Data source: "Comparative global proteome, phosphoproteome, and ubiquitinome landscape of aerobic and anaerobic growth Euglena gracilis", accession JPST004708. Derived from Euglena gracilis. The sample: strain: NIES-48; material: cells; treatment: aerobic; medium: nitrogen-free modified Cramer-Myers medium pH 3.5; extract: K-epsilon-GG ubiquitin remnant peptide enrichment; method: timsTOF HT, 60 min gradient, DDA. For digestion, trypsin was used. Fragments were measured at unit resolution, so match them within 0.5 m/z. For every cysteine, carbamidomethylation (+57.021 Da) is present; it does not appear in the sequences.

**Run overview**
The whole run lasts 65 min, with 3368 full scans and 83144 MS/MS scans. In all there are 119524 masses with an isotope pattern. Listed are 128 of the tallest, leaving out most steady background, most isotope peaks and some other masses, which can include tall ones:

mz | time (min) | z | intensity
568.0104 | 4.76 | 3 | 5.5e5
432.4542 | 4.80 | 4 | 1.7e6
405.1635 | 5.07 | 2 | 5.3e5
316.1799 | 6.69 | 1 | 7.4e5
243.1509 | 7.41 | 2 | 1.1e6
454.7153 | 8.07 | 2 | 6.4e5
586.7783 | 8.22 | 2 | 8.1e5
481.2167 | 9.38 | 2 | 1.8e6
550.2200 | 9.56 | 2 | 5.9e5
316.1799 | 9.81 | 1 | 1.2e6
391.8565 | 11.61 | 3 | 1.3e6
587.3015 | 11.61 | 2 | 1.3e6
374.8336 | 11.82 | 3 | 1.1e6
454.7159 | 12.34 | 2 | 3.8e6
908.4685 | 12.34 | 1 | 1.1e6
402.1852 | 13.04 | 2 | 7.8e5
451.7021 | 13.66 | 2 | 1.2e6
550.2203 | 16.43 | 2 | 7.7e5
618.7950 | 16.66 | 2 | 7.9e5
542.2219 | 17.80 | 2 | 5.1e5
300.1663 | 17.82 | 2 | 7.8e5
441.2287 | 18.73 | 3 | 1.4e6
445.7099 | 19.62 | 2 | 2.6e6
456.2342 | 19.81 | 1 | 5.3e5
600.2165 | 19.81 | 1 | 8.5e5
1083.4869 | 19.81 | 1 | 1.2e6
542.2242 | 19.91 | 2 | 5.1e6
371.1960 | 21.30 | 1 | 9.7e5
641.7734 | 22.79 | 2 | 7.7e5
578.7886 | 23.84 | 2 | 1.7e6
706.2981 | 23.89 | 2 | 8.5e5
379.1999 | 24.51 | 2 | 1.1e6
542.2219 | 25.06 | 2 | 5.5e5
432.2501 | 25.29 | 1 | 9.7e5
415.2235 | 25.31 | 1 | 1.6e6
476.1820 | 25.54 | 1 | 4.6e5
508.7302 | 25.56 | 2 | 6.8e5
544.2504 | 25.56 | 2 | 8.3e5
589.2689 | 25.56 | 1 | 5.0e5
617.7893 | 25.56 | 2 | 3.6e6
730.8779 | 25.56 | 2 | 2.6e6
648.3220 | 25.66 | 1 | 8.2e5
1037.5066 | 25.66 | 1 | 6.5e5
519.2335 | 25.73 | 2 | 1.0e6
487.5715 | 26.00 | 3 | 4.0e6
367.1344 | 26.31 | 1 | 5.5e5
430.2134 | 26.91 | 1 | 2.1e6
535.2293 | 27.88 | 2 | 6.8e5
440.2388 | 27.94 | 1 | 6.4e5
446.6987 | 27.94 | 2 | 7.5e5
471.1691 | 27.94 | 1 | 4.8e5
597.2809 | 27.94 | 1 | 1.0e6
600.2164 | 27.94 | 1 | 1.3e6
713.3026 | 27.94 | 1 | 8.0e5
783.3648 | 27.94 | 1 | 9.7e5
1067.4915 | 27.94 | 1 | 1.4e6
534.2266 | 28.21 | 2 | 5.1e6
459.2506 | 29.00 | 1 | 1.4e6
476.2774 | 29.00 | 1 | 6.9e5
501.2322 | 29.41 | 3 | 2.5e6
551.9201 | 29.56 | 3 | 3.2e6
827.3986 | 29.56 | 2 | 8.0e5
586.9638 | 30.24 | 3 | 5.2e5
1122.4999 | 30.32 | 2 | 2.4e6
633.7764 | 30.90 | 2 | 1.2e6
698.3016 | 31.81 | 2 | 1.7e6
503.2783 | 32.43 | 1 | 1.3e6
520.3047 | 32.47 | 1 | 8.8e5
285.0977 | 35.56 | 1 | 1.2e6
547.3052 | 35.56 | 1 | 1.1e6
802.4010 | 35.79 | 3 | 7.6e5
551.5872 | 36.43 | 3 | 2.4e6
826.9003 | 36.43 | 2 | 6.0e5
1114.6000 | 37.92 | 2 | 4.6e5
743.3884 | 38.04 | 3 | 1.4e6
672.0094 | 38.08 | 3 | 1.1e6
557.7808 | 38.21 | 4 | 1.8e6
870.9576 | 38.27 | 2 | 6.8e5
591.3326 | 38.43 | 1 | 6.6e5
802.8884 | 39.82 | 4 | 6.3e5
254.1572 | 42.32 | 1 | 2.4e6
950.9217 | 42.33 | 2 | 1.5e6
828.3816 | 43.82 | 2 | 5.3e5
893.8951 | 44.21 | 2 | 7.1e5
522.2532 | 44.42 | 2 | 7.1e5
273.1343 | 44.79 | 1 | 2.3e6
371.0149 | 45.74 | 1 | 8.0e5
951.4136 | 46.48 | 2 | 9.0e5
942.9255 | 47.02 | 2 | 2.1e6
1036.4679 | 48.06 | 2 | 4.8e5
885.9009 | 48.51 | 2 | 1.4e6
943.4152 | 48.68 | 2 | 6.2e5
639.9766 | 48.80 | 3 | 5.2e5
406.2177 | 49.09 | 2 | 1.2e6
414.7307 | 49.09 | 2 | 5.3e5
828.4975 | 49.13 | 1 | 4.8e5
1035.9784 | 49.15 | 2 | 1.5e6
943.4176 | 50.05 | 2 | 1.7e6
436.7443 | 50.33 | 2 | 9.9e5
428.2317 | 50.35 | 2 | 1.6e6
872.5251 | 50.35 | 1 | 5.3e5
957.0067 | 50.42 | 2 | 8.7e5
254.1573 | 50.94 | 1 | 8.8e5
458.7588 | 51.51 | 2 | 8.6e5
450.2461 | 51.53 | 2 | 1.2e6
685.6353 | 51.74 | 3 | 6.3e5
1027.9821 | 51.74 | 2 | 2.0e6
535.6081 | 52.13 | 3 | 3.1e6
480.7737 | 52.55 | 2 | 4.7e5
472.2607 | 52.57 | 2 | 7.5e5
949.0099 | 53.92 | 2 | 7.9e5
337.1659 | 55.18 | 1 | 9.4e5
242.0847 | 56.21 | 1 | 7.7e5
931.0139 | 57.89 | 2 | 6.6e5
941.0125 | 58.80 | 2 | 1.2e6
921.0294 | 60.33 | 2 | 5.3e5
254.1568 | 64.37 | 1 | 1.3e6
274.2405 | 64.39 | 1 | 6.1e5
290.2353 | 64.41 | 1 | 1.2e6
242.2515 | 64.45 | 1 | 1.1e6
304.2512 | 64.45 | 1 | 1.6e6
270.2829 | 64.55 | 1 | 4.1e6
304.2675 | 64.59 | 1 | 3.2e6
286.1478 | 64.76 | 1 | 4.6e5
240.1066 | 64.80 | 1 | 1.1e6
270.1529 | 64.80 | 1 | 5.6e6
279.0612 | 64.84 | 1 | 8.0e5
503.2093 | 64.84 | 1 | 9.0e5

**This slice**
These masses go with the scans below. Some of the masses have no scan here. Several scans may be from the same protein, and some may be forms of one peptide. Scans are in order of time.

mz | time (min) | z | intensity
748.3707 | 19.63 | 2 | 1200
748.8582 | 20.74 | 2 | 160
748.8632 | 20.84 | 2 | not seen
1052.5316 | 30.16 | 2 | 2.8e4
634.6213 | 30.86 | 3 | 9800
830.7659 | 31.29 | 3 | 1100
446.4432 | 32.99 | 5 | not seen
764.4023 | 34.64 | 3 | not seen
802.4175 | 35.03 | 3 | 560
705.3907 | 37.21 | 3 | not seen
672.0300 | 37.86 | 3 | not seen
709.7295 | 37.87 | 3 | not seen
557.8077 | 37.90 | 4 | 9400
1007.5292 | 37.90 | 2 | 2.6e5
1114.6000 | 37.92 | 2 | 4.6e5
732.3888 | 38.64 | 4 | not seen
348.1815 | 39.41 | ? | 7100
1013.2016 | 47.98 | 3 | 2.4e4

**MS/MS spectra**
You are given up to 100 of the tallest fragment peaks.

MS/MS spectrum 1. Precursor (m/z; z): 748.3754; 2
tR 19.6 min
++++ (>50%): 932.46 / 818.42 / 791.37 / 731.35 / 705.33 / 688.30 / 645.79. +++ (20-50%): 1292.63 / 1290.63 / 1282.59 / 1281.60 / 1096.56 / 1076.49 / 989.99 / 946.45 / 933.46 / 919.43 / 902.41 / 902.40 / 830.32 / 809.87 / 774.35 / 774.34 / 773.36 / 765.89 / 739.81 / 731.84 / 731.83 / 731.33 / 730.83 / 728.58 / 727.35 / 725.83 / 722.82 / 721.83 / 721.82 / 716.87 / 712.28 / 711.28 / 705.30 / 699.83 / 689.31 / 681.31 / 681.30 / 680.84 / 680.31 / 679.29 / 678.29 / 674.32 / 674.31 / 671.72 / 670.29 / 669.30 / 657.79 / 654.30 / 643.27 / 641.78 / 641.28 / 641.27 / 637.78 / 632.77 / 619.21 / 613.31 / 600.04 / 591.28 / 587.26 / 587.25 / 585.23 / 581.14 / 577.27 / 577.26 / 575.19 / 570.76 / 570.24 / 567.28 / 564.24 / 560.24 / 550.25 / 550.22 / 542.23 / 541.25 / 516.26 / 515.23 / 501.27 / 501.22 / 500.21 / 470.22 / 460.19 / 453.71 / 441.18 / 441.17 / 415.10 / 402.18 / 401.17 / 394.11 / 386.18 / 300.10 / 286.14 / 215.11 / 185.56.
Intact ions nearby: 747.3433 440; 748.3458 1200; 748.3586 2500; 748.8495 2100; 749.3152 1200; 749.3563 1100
Shortlist:
* TLADYNIQKESTL [99%]
Fragment annotation: 577.27 [y5], 705.33 [y6], 818.42 [y7], 932.46 [y8], 1281.60 [y11], 641.78 [y11++], 215.11 [b2], 286.14 [b3], 401.17 [b4], 564.24 [b5], 678.29 [b6], 791.37 [b7], 919.43 [b8], 773.36 [b7-H2O], 902.40 [b8-NH3], 933.46 [y8 iso1], 1282.59 [y11 iso1]

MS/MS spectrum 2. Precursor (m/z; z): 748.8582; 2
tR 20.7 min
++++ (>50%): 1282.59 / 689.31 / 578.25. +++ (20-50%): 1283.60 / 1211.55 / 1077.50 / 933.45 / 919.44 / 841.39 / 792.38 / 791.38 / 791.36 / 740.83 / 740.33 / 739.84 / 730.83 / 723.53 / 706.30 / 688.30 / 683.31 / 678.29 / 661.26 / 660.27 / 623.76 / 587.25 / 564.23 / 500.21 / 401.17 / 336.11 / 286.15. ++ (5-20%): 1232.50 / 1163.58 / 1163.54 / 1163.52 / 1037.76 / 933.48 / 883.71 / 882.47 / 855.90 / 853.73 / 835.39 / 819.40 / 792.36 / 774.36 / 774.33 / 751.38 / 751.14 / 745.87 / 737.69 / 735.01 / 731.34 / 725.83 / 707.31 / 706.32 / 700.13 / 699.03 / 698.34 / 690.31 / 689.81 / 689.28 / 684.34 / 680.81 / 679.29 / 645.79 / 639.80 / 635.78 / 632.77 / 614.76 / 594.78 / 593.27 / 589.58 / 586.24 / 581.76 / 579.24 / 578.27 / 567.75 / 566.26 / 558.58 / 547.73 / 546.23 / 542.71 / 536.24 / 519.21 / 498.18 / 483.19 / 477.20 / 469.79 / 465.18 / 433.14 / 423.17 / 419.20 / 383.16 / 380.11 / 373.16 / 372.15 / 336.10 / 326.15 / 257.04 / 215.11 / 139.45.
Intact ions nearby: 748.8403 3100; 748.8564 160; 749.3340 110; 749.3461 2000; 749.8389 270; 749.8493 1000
Compared with scan 1, the neutral mass is about 0.97 Da heavier. Shared peaks include that scan's b2, b3, b4, b5, b6, b7 and b8.
Shortlist:
* TLADYNIQK(+114.04)EST [99%]
Fragment annotation: 336.11 [y3], 578.25 [y4], 706.30 [y5], 819.40 [y6], 933.45 [y7], 1211.55 [y9], 1282.59 [y10], 698.34 [y11++], 215.11 [b2], 286.15 [b3], 401.17 [b4], 564.23 [b5], 678.29 [b6], 791.38 [b7], 919.44 [b8], 688.30 [y5-H2O], 383.16 [b4-H2O], 546.23 [b5-H2O], 660.27 [b6-H2O], 774.36 [b7-NH3], 536.24 [a5], 739.84 [precursor-H2O++], 792.36 [b7 iso1], 1283.60 [y10 iso1]

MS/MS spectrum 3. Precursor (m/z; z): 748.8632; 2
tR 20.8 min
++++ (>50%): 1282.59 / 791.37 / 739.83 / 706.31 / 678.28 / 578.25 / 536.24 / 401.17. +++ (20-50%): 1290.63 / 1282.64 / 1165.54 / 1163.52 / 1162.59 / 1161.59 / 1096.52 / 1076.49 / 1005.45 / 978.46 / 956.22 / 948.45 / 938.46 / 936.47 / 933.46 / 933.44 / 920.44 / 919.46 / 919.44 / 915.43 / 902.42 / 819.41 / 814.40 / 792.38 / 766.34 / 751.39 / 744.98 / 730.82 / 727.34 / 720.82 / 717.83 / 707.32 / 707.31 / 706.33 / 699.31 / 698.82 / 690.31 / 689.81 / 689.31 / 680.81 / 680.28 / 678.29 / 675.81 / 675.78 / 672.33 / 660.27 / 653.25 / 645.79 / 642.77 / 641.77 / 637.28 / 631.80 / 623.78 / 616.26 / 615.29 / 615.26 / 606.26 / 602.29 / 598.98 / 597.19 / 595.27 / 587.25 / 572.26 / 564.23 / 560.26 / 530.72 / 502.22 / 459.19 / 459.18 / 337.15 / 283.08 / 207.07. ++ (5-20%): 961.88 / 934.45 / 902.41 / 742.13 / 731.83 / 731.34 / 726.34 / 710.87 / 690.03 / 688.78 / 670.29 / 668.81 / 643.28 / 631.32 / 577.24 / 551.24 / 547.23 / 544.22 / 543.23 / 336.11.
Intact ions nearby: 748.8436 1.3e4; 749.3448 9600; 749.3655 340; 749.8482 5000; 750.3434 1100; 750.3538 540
Same precursor as scan 2 and at about the same time. Recurring here: scan 2's b7, b8, y3, y4, y5, y6, y7 and y10.
Shortlist:
* TLADYNIQK(+114.04)EST [99%]
Fragment annotation: 207.07 [y2], 336.11 [y3], 578.25 [y4], 706.31 [y5], 819.41 [y6], 933.46 [y7], 1096.52 [y8], 606.26 [y9++], 1282.59 [y10], 641.77 [y10++], 401.17 [b4], 564.23 [b5], 678.28 [b6], 791.37 [b7], 919.46 [b8], 1161.59 [b9], 1290.63 [b10], 915.43 [y7-H2O], 660.27 [b6-H2O], 902.42 [b8-NH3], 536.24 [a5], 739.83 [precursor-H2O++], 792.38 [b7 iso1], 934.45 [y7 iso1], 1162.59 [b9 iso1]

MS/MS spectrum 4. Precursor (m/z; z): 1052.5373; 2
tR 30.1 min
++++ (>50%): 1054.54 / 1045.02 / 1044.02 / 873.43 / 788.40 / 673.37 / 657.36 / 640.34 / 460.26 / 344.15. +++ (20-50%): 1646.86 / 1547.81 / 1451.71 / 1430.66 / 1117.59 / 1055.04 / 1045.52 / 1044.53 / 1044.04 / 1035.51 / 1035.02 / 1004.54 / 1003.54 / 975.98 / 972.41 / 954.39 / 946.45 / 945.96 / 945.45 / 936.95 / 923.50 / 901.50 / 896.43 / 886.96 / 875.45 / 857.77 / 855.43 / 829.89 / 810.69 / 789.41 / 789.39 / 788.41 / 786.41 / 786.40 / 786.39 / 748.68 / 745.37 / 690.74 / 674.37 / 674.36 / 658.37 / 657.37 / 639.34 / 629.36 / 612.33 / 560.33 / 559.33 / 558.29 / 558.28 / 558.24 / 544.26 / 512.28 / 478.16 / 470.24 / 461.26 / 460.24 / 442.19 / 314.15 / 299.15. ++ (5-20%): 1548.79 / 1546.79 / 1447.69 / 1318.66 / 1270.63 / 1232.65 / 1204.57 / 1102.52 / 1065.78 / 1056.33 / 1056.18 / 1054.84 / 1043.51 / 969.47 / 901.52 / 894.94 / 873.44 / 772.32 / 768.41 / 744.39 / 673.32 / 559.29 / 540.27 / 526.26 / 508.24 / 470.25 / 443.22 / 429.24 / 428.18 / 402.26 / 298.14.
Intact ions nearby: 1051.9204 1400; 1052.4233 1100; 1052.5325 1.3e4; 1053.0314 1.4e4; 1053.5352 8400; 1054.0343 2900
Shortlist:
* TITLEVESNDTIDNVK(+114.04)AK [95%]
Fragment annotation: 460.26 [y3], 559.29 [y4], 673.37 [y5], 788.40 [y6], 901.50 [y7], 1117.59 [y9], 1318.66 [y11], 1447.69 [y12], 1546.79 [y13], 894.94 [y15++], 945.96 [y16++], 429.24 [b4], 558.29 [b5], 657.36 [b6], 786.41 [b7], 873.43 [b8], 1102.52 [b10], 442.19 [y3-H2O], 1430.66 [y12-NH3], 298.14 [b3-H2O], 540.27 [b5-H2O], 639.34 [b6-H2O], 768.41 [b7-H2O], 855.43 [b8-H2O], 969.47 [b9-H2O], 629.36 [a6], 1043.51 [precursor-H2O++], 674.36 [y5 iso1]

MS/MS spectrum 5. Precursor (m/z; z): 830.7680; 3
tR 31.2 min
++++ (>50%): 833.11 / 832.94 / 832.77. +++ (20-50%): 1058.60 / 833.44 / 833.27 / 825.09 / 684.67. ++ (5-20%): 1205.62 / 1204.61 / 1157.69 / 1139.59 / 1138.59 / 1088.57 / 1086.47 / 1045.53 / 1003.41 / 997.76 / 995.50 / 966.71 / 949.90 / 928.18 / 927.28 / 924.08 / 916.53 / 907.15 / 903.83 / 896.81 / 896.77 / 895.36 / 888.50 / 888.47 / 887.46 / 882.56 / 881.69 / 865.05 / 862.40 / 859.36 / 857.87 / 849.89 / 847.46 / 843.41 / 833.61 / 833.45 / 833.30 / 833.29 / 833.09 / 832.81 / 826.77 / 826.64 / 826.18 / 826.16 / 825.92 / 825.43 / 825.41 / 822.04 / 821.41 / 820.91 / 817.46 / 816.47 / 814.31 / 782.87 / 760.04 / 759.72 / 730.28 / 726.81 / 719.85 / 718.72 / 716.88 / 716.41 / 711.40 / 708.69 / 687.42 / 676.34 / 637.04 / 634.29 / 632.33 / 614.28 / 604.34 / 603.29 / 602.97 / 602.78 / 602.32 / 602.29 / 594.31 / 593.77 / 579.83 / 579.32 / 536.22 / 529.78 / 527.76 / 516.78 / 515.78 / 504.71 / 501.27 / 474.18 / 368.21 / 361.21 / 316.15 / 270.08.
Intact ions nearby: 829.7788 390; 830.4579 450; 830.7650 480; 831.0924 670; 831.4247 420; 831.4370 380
Shortlist:
* TLTGKTITLEVESNDTIDNVKAK [90%]
Fragment annotation: 1204.61 [y11], 602.78 [y11++], 716.88 [y13++], 995.50 [y18++], 1138.59 [y21++], 316.15 [b3], 501.27 [b5], 602.32 [b6], 816.47 [b8], 1058.60 [b10], 529.78 [b10++], 1157.69 [b11], 579.32 [b11++], 966.71 [b18++], 687.42 [b13++ or a7], 1205.62 [y11 iso1]

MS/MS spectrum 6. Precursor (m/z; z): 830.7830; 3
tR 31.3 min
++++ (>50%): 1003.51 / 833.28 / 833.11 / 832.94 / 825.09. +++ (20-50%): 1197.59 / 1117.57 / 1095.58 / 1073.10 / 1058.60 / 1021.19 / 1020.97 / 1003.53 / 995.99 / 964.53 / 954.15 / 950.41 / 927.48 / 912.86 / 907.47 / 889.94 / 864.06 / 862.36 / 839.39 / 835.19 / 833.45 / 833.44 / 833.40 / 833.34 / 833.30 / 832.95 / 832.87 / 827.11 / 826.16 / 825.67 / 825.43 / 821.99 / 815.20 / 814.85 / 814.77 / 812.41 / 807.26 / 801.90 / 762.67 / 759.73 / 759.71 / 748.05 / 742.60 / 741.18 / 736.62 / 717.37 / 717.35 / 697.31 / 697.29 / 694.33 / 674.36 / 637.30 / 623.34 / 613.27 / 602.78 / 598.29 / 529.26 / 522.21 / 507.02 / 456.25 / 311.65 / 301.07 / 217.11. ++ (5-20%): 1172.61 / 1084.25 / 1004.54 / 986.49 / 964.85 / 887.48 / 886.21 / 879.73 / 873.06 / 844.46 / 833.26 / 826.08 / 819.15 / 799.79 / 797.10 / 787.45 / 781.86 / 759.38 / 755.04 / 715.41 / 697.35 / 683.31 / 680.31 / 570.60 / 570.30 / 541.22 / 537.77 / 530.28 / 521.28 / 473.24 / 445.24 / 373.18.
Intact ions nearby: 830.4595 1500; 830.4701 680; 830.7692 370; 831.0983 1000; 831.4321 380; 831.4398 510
Shortlist:
* TLTGKTITLEVESNDTIDNVKAK [98%]
Fragment annotation: 674.36 [y6], 787.45 [y7], 1003.51 [y9], 1117.57 [y10], 602.78 [y11++], 373.18 [b4], 715.41 [b7], 1058.60 [b10], 801.90 [b15++], 1073.10 [b20++], 1172.61 [b22++], 986.49 [y9-NH3 or y18-H2O++], 825.09 [precursor-H2O+++]

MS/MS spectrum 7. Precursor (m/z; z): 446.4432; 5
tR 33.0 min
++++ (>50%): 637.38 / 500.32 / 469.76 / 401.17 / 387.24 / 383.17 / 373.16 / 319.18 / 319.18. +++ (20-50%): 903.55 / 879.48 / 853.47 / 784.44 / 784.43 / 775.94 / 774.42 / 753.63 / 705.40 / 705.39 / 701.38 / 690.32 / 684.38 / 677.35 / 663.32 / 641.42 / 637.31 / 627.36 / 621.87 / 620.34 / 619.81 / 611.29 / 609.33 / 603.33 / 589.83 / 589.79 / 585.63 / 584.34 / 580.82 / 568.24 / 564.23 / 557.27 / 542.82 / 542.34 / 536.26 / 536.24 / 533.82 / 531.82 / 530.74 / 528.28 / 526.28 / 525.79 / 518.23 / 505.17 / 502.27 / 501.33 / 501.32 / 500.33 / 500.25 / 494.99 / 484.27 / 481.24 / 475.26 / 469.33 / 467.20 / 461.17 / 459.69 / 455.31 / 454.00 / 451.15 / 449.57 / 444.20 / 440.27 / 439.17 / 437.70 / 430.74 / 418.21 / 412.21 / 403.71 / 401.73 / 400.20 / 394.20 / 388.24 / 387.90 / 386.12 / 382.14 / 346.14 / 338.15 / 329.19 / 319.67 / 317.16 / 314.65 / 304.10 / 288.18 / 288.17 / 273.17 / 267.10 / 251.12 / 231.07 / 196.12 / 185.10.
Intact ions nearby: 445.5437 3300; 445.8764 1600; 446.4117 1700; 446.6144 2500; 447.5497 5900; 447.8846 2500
Shortlist:
* TLADYNIQK(+114.04)ESTLHLVLR [99%]
Fragment annotation: 288.18 [y2], 387.24 [y3], 500.32 [y4], 637.38 [y5], 775.94 [y12++], 401.17 [b4], 564.23 [b5], 620.34 [y5-NH3]

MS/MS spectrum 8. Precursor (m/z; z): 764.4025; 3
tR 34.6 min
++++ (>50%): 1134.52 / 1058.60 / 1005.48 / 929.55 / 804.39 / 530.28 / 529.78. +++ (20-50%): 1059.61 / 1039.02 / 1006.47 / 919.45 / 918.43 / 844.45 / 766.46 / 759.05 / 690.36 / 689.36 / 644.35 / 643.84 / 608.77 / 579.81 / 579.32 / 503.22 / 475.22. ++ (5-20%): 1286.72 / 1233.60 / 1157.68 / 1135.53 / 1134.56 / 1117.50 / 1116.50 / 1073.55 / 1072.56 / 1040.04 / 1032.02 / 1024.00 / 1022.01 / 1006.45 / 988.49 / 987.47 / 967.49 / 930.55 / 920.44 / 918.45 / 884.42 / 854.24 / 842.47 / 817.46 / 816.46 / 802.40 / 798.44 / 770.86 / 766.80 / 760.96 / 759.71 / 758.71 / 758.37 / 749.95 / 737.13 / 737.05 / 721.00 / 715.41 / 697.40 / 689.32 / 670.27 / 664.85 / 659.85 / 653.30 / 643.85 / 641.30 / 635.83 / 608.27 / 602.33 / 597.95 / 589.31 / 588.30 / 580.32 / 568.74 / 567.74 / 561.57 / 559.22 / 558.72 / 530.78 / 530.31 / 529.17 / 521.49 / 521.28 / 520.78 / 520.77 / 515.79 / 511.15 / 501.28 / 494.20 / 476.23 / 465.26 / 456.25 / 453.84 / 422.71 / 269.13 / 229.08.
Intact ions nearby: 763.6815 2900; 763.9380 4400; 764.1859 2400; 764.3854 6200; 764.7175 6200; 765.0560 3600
Relative to scan 5, the neutral mass is about 199.10 Da lighter. Shared peaks include that scan's b5, b6, b8, b10, b10++, b11 and b11++. Shifted by that mass, divided by the ion's charge: that scan's y11 to 1005.48 (y9 here), y11++ to 503.22 (y9++ here), y21++ to 1039.02 (y19++ here).
Shortlist:
* TLTGKTITLEVESNDTIDNVK [99%]
Fragment annotation: 475.22 [y4], 588.30 [y5], 689.36 [y6], 804.39 [y7], 918.43 [y8], 1005.48 [y9], 503.22 [y9++], 1134.52 [y10], 567.74 [y10++], 1233.60 [y11], 1039.02 [y19++], 501.28 [b5], 602.33 [b6], 715.41 [b7], 816.46 [b8], 929.55 [b9], 465.26 [b9++], 1058.60 [b10], 529.78 [b10++], 1157.68 [b11], 579.32 [b11++], 1286.72 [b12], 643.84 [b12++], 802.40 [b15++], 1024.00 [b19++], 987.47 [y9-H2O], 1116.50 [y10-H2O], 1117.50 [y10-NH3], 697.40 [b7-H2O], 798.44 [b8-H2O], 758.71 [precursor-H2O+++], 476.23 [y4 iso1], 930.55 [b9 iso1], 1006.45 [y9 iso1], 1059.61 [b10 iso1]

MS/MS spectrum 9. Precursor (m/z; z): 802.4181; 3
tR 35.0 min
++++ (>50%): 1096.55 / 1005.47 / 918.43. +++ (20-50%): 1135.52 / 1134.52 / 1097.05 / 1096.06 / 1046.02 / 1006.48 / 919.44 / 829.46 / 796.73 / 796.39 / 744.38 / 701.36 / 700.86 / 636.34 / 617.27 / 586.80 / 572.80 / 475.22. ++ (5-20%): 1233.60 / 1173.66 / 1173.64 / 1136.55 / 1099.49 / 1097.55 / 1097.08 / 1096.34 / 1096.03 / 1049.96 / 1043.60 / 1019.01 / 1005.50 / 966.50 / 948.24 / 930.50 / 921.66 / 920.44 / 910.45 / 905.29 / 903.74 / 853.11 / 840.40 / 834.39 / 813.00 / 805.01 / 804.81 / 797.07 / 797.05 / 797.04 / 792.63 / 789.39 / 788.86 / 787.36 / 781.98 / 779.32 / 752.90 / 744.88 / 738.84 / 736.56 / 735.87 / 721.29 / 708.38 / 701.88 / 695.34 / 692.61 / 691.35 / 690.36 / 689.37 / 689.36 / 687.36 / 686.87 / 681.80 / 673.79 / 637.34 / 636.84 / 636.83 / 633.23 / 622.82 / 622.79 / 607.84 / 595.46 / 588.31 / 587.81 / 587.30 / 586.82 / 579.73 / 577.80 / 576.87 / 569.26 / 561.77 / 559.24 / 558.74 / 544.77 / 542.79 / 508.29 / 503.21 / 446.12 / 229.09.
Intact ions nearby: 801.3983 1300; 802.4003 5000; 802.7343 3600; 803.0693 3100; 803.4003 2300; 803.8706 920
Against scan 8, the neutral mass is about 114.05 Da heavier. Recurring here: scan 8's y4, y6, y8, y9, y9++, y10 and y11. Shifted by that mass, divided by the ion's charge: that scan's b7 to 829.46, b8 to 930.50, b9 to 1043.60, b10++ to 586.80, b11++ to 636.34.
Shortlist:
* TLTGK(+114.04)TITLEVESNDTIDNVK [99%]
Fragment annotation: 475.22 [y4], 689.36 [y6], 918.43 [y8], 1005.47 [y9], 503.21 [y9++], 1134.52 [y10], 1233.60 [y11], 617.27 [y11++], 681.80 [y12++], 788.86 [y14++], 1046.02 [y18++], 1096.55 [y19++], 829.46 [b7], 930.50 [b8], 1043.60 [b9], 586.80 [b10++], 636.34 [b11++], 700.86 [b12++], 744.38 [b13++], 966.50 [b17++], 787.36 [y7-NH3], 577.80 [b10-H2O++], 796.39 [precursor-H2O+++], 919.44 [y8 iso1]

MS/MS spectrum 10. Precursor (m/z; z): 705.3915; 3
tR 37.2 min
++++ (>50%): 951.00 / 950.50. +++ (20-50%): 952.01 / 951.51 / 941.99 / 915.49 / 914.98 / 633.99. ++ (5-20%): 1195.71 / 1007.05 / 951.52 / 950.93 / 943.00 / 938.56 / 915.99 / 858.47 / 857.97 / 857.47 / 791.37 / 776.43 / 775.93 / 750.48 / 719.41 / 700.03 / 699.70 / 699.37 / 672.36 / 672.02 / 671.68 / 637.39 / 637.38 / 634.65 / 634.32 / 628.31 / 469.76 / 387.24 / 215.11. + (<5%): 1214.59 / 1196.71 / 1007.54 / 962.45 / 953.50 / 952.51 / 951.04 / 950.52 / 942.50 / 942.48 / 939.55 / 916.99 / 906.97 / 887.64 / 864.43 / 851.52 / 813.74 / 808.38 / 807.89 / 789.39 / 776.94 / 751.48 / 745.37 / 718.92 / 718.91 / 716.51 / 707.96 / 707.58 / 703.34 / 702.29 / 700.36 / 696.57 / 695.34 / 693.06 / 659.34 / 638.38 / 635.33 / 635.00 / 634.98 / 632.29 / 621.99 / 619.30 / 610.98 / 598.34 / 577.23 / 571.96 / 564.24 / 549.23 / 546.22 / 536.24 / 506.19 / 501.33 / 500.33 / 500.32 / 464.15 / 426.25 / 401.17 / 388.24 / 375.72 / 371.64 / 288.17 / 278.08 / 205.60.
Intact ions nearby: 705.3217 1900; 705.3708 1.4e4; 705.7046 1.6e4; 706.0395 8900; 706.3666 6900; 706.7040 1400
Compared with scan 7, this peptide measures about 114.03 Da lighter. Recurring here: scan 7's b4, b5, y2, y3, y4 and y5. Moved by the same mass, divided by the ion's charge: that scan's y12++ to 718.92.
Shortlist:
* TLADYNIQKESTLHLVLR [99%]
Fragment annotation: 288.17 [y2], 387.24 [y3], 500.33 [y4], 637.39 [y5], 750.48 [y6], 851.52 [y7], 938.56 [y8], 1195.71 [y10], 598.34 [y10++], 718.92 [y12++], 775.93 [y13++], 857.97 [y14++], 915.49 [y15++], 950.50 [y16++], 633.99 [y16+++], 1007.05 [y17++], 671.68 [y17+++], 215.11 [b2], 401.17 [b4], 564.24 [b5], 791.37 [b7], 632.29 [b11++], 807.89 [b14++], 864.43 [b15++], 546.22 [b5-H2O], 941.99 [y16-NH3++ or y16-H2O++], 699.70 [precursor-H2O+++], 388.24 [y3 iso1], 638.38 [y5 iso1], 751.48 [y6 iso1], 939.55 [y8 iso1], 1196.71 [y10 iso1]

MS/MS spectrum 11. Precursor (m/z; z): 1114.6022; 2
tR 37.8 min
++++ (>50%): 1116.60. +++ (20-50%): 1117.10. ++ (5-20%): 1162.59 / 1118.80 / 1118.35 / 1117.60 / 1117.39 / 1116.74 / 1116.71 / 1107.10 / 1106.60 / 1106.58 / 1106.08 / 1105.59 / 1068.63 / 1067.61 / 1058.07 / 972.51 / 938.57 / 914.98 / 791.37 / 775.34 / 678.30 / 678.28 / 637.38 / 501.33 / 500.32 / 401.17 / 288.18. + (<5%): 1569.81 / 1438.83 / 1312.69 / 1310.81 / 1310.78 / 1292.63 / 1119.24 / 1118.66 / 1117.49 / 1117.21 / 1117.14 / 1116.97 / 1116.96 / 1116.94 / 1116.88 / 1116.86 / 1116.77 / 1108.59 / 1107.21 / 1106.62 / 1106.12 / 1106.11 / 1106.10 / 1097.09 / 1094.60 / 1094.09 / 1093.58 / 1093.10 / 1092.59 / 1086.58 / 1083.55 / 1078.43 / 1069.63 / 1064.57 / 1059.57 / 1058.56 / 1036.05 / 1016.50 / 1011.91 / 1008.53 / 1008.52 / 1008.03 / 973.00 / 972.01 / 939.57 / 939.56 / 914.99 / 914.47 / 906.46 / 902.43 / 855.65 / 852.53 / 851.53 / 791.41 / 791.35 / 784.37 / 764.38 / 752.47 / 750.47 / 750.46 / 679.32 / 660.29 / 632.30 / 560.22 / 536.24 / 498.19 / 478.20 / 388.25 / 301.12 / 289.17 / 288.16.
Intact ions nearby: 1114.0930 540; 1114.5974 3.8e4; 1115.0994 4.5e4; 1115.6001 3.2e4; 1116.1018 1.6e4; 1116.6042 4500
The same neutral mass as scan 7, in a different charge state, but 5 min later. Shared peaks include that scan's b4, y2, y4 and y5.
Shortlist:
* TLADYNIQK(+114.04)ESTLHLVLR [90%]
Fragment annotation: 288.18 [y2], 500.32 [y4], 637.38 [y5], 750.46 [y6], 851.53 [y7], 938.57 [y8], 1067.61 [y9], 914.98 [y14++], 972.51 [y15++], 401.17 [b4], 678.28 [b6], 791.37 [b7], 660.29 [b6-H2O], 902.43 [b8-NH3], 536.24 [a5], 1105.59 [precursor-H2O++], 939.56 [y8 iso1], 1068.63 [y9 iso1]

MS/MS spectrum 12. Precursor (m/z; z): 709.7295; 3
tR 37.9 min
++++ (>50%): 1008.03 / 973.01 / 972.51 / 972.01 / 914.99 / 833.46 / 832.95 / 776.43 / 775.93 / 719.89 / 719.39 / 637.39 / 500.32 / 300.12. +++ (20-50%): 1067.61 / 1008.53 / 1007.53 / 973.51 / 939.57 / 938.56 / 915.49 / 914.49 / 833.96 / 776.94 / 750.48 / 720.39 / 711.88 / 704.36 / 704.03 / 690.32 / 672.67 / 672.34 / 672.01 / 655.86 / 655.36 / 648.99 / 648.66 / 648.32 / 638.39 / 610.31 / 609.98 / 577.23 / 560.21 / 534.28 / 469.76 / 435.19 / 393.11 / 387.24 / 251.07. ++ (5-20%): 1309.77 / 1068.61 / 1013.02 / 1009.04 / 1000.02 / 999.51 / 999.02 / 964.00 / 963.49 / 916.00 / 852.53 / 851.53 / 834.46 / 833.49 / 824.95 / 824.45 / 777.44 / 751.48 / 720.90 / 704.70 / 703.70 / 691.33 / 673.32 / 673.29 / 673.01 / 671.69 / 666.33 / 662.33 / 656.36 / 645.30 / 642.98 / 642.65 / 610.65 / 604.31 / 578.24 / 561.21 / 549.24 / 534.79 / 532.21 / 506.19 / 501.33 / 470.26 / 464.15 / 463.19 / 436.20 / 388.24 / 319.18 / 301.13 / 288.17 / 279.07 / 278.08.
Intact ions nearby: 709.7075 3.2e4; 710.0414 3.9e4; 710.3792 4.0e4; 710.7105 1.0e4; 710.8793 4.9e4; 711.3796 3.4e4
Relative to scan 7, the neutral mass is about 101.01 Da lighter. The peaks in common include that scan's y2, y3, y4, y5 and y12++. Moved by the same mass: that scan's b4 to 300.12 (b3 here), b5 to 463.19 (b4 here).
Shortlist:
* LADYNIQK(+114.04)ESTLHLVLR [99%]
Fragment annotation: 288.17 [y2], 387.24 [y3], 500.32 [y4], 637.39 [y5], 319.18 [y5++], 750.48 [y6], 851.53 [y7], 938.56 [y8], 469.76 [y8++], 1067.61 [y9], 534.28 [y9++], 1309.77 [y10], 655.36 [y10++], 719.39 [y11++], 775.93 [y12++], 832.95 [y13++], 914.99 [y14++], 972.51 [y15++], 648.66 [y15+++], 1008.03 [y16++], 672.01 [y16+++], 300.12 [b3], 463.19 [b4], 577.23 [b5], 690.32 [b6], 560.21 [b5-NH3], 435.19 [a4], 549.24 [a5], 662.33 [a6], 704.03 [precursor-H2O+++], 501.33 [y4 iso1], 561.21 [b5-NH3 iso1], 578.24 [b5 iso1], 638.39 [y5 iso1], 691.33 [b6 iso1], 751.48 [y6 iso1], 852.53 [y7 iso1], 939.57 [y8 iso1], 1068.61 [y9 iso1]

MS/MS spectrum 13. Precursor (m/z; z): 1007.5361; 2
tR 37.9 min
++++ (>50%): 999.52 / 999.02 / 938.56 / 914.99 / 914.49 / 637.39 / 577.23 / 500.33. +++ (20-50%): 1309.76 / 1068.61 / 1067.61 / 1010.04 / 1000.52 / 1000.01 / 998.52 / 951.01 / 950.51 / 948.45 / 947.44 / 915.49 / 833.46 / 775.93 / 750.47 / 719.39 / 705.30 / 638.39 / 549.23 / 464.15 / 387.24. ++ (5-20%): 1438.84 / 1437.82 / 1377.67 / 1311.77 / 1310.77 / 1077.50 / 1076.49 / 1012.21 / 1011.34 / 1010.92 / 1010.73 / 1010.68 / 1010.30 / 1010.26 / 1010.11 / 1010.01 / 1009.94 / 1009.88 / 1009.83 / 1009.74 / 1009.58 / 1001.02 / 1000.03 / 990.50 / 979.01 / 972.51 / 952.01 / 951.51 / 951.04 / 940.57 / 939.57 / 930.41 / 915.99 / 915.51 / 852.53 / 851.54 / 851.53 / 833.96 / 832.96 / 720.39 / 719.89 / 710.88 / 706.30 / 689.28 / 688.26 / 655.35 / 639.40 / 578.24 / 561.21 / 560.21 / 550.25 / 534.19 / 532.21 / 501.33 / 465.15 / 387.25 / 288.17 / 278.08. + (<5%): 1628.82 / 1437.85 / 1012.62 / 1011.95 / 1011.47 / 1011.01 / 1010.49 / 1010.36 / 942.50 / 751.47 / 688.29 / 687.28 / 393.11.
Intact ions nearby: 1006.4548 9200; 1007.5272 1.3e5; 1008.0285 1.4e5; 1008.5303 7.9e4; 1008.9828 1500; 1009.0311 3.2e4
Compared with scan 12, this peptide measures about 113.11 Da lighter. Shared peaks include that scan's y8, y9, y9++, y10, y10++, y11++, y12++ and y13++. Moved by the same mass: scan 12's b5 to 464.15 (b4 here), b6 to 577.23 (b5 here).
Shortlist:
* ADYNIQK(+114.04)ESTLHLVLR [99%]
Fragment annotation: 288.17 [y2], 387.24 [y3], 500.33 [y4], 637.39 [y5], 750.47 [y6], 851.53 [y7], 938.56 [y8], 1067.61 [y9], 534.19 [y9++], 1309.76 [y10], 655.35 [y10++], 1437.82 [y11], 719.39 [y11++], 775.93 [y12++], 832.96 [y13++], 914.49 [y14++], 464.15 [b4], 577.23 [b5], 705.30 [b6], 947.44 [b7], 1076.49 [b8], 1377.67 [b11], 560.21 [b5-NH3], 687.28 [b6-H2O], 688.26 [b6-NH3], 930.41 [b7-NH3], 549.23 [a5], 998.52 [precursor-H2O++], 999.52 [precursor-NH3++], 465.15 [b4 iso1], 501.33 [y4 iso1], 561.21 [b5-NH3 iso1], 578.24 [b5 iso1], 638.39 [y5 iso1], 706.30 [b6 iso1], 751.47 [y6 iso1], 939.57 [y8 iso1], 948.45 [b7 iso1], 1310.77 [y10 iso1]

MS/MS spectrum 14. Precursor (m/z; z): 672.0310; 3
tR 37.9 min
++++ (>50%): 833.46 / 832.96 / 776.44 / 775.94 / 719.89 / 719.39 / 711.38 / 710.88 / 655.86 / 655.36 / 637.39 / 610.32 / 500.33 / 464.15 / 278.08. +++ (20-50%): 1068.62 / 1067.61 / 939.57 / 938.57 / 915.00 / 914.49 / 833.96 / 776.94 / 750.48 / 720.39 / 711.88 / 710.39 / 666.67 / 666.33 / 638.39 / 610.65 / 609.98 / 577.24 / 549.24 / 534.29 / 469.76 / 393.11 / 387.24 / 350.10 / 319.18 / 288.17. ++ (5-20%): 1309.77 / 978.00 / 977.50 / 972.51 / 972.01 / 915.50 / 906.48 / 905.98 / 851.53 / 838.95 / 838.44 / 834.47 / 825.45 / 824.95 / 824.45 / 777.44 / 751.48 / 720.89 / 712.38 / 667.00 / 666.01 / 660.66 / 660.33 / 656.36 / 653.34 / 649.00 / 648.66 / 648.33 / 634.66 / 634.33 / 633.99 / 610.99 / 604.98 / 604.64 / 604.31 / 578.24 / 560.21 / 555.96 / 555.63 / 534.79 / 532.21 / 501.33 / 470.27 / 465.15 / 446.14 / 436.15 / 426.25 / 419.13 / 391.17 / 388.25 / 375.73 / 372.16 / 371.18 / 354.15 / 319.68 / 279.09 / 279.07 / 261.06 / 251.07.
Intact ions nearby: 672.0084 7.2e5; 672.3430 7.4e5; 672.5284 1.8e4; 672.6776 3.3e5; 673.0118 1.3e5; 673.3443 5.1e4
The same neutral mass as scan 13, at another charge and at about the same time. The peaks in common include scan 13's y7, y8, y9, y9++, y10, y10++, y11++ and y12++.
Shortlist:
* ADYNIQK(+114.04)ESTLHLVLR [99%]
Fragment annotation: 288.17 [y2], 387.24 [y3], 500.33 [y4], 637.39 [y5], 319.18 [y5++], 750.48 [y6], 375.73 [y6++], 851.53 [y7], 426.25 [y7++], 938.57 [y8], 469.76 [y8++], 1067.61 [y9], 534.29 [y9++], 1309.77 [y10], 655.36 [y10++], 719.39 [y11++], 775.94 [y12++], 833.46 [y13++], 915.00 [y14++], 610.32 [y14+++], 972.51 [y15++], 350.10 [b3], 464.15 [b4], 577.24 [b5], 446.14 [b4-H2O], 560.21 [b5-NH3], 436.15 [a4], 549.24 [a5], 666.33 [precursor-H2O+++], 388.25 [y3 iso1], 465.15 [b4 iso1], 501.33 [y4 iso1], 578.24 [b5 iso1], 638.39 [y5 iso1], 751.48 [y6 iso1], 939.57 [y8 iso1], 1068.62 [y9 iso1]

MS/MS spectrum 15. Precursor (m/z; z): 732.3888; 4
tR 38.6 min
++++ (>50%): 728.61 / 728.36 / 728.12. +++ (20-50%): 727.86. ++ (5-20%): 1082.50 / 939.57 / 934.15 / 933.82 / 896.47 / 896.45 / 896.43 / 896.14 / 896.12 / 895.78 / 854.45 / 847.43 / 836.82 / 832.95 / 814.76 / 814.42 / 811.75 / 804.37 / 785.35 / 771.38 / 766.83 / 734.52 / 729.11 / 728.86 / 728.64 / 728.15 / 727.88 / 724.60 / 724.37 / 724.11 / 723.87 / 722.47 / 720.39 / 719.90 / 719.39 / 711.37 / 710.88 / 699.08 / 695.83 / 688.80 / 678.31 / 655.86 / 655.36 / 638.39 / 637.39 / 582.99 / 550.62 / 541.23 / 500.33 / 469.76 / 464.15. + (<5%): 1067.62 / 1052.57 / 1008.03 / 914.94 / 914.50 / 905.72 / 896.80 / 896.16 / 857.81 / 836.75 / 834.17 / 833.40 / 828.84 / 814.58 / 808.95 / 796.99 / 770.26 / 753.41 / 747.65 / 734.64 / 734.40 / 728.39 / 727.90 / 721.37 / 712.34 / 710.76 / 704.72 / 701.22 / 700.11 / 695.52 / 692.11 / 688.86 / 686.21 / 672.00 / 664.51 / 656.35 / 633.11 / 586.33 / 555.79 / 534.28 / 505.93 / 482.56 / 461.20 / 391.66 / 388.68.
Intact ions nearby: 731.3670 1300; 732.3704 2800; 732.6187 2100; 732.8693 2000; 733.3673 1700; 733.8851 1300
Compared with scan 11, the neutral mass is about 698.34 Da heavier. Recurring here: that scan's y4, y5 and y9.
Shortlist:
* QLEDGRTLADYNIQK(+114.04)ESTLHLVLR [99%]
Fragment annotation: 500.33 [y4], 637.39 [y5], 1067.62 [y9], 655.36 [y10++], 719.39 [y11++], 832.95 [y13++], 896.12 [y22+++], 896.43 [b8-NH3], 1082.50 [b10-NH3], 728.12 [precursor-H2O++++]

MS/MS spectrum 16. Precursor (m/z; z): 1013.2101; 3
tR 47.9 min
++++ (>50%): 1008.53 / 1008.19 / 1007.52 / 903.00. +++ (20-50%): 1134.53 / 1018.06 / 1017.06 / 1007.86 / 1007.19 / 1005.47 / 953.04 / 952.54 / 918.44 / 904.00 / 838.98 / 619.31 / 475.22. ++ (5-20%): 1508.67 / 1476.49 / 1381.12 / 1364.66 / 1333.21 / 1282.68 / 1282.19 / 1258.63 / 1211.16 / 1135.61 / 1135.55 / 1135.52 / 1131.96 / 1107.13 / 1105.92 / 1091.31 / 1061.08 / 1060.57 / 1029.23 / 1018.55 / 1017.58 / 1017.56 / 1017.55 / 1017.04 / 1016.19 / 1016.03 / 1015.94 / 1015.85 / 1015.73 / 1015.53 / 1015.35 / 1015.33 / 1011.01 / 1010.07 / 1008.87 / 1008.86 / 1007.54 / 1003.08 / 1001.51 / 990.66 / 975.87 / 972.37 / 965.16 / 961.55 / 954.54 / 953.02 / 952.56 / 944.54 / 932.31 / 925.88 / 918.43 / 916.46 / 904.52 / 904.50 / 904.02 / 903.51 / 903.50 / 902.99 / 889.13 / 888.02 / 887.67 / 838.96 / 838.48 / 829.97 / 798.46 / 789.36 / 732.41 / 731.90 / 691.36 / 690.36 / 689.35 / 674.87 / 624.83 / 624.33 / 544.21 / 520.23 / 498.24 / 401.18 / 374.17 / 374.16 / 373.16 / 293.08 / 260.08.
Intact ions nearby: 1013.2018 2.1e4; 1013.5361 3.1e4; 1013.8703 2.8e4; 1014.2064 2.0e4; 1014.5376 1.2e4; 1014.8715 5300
Against scan 8, the neutral mass is about 746.42 Da heavier. Recurring here: scan 8's y4, y6, y8, y9 and y10. Shifted by that mass, divided by the ion's charge: that scan's b10++ to 903.00 (b16++ here), b11++ to 952.54 (b17++ here), b12++ to 1017.06 (b18++ here).
Shortlist:
* MQIFVKTLTGKTITLEVESNDTIDNVK [99%]
Fragment annotation: 475.22 [y4], 689.35 [y6], 918.44 [y8], 1005.47 [y9], 1134.53 [y10], 789.36 [y14++], 1333.21 [y24++], 260.08 [b2], 373.16 [b3], 520.23 [b4], 619.31 [b5], 961.55 [b8], 624.33 [b11++], 674.87 [b12++], 731.90 [b13++], 838.98 [b15++], 903.00 [b16++], 952.54 [b17++], 1017.06 [b18++], 1061.08 [b19++], 1282.68 [b23++], 944.54 [b8-NH3], 1008.19 [b18-H2O++], 1007.52 [precursor-H2O+++], 690.36 [y6 iso1], 1135.52 [y10 iso1]

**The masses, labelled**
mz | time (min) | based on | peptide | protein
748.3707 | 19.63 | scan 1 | TLADYNIQKESTL | Ubiquitin-ribosomal protein eL40 fusion protein (A0A7L5NVQ0)
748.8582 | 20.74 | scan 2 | TLADYNIQK(+114.04)EST | Ubiquitin-ribosomal protein eL40 fusion protein (A0A7L5NVQ0)
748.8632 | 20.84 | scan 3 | TLADYNIQK(+114.04)EST | Ubiquitin-ribosomal protein eL40 fusion protein (A0A7L5NVQ0)
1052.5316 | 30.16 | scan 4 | TITLEVESNDTIDNVK(+114.04)AK | Ubiquitin-ribosomal protein eL40 fusion protein (A0A7L5NVQ0)
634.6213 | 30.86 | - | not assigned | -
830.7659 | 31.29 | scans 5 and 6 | TLTGKTITLEVESNDTIDNVKAK | Ubiquitin-ribosomal protein eL40 fusion protein (A0A7L5NVQ0)
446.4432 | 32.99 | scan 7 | TLADYNIQK(+114.04)ESTLHLVLR | Ubiquitin-ribosomal protein eL40 fusion protein (A0A7L5NVQ0)
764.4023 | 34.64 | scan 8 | TLTGKTITLEVESNDTIDNVK | Ubiquitin-ribosomal protein eL40 fusion protein (A0A7L5NVQ0)
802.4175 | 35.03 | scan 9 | TLTGK(+114.04)TITLEVESNDTIDNVK | Ubiquitin-ribosomal protein eL40 fusion protein (A0A7L5NVQ0)
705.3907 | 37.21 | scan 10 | TLADYNIQKESTLHLVLR | Ubiquitin-ribosomal protein eL40 fusion protein (A0A7L5NVQ0)
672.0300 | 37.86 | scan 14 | ADYNIQK(+114.04)ESTLHLVLR | Ubiquitin-ribosomal protein eL40 fusion protein (A0A7L5NVQ0)
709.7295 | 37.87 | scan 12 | LADYNIQK(+114.04)ESTLHLVLR | Ubiquitin-ribosomal protein eL40 fusion protein (A0A7L5NVQ0)
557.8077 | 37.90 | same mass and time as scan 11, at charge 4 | TLADYNIQK(+114.04)ESTLHLVLR | Ubiquitin-ribosomal protein eL40 fusion protein (A0A7L5NVQ0)
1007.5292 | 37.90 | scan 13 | ADYNIQK(+114.04)ESTLHLVLR | Ubiquitin-ribosomal protein eL40 fusion protein (A0A7L5NVQ0)
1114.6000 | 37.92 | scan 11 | TLADYNIQK(+114.04)ESTLHLVLR | Ubiquitin-ribosomal protein eL40 fusion protein (A0A7L5NVQ0)
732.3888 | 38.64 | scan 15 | QLEDGRTLADYNIQK(+114.04)ESTLHLVLR | Ubiquitin-ribosomal protein eL40 fusion protein (A0A7L5NVQ0)
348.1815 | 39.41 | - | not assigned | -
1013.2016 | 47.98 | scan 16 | MQIFVKTLTGKTITLEVESNDTIDNVK | Ubiquitin-ribosomal protein eL40 fusion protein (A0A7L5NVQ0)

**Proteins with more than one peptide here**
- Scans 1, 2, 3, 4, 5, 6, 7, 8, 9, 10, 11, 12, 13, 14, 15 and 16: 10 peptides of Ubiquitin-ribosomal protein eL40 fusion protein (A0A7L5NVQ0, Euglena gracilis). These scans cover residues 1-29 and 49-72 of its 157 residues.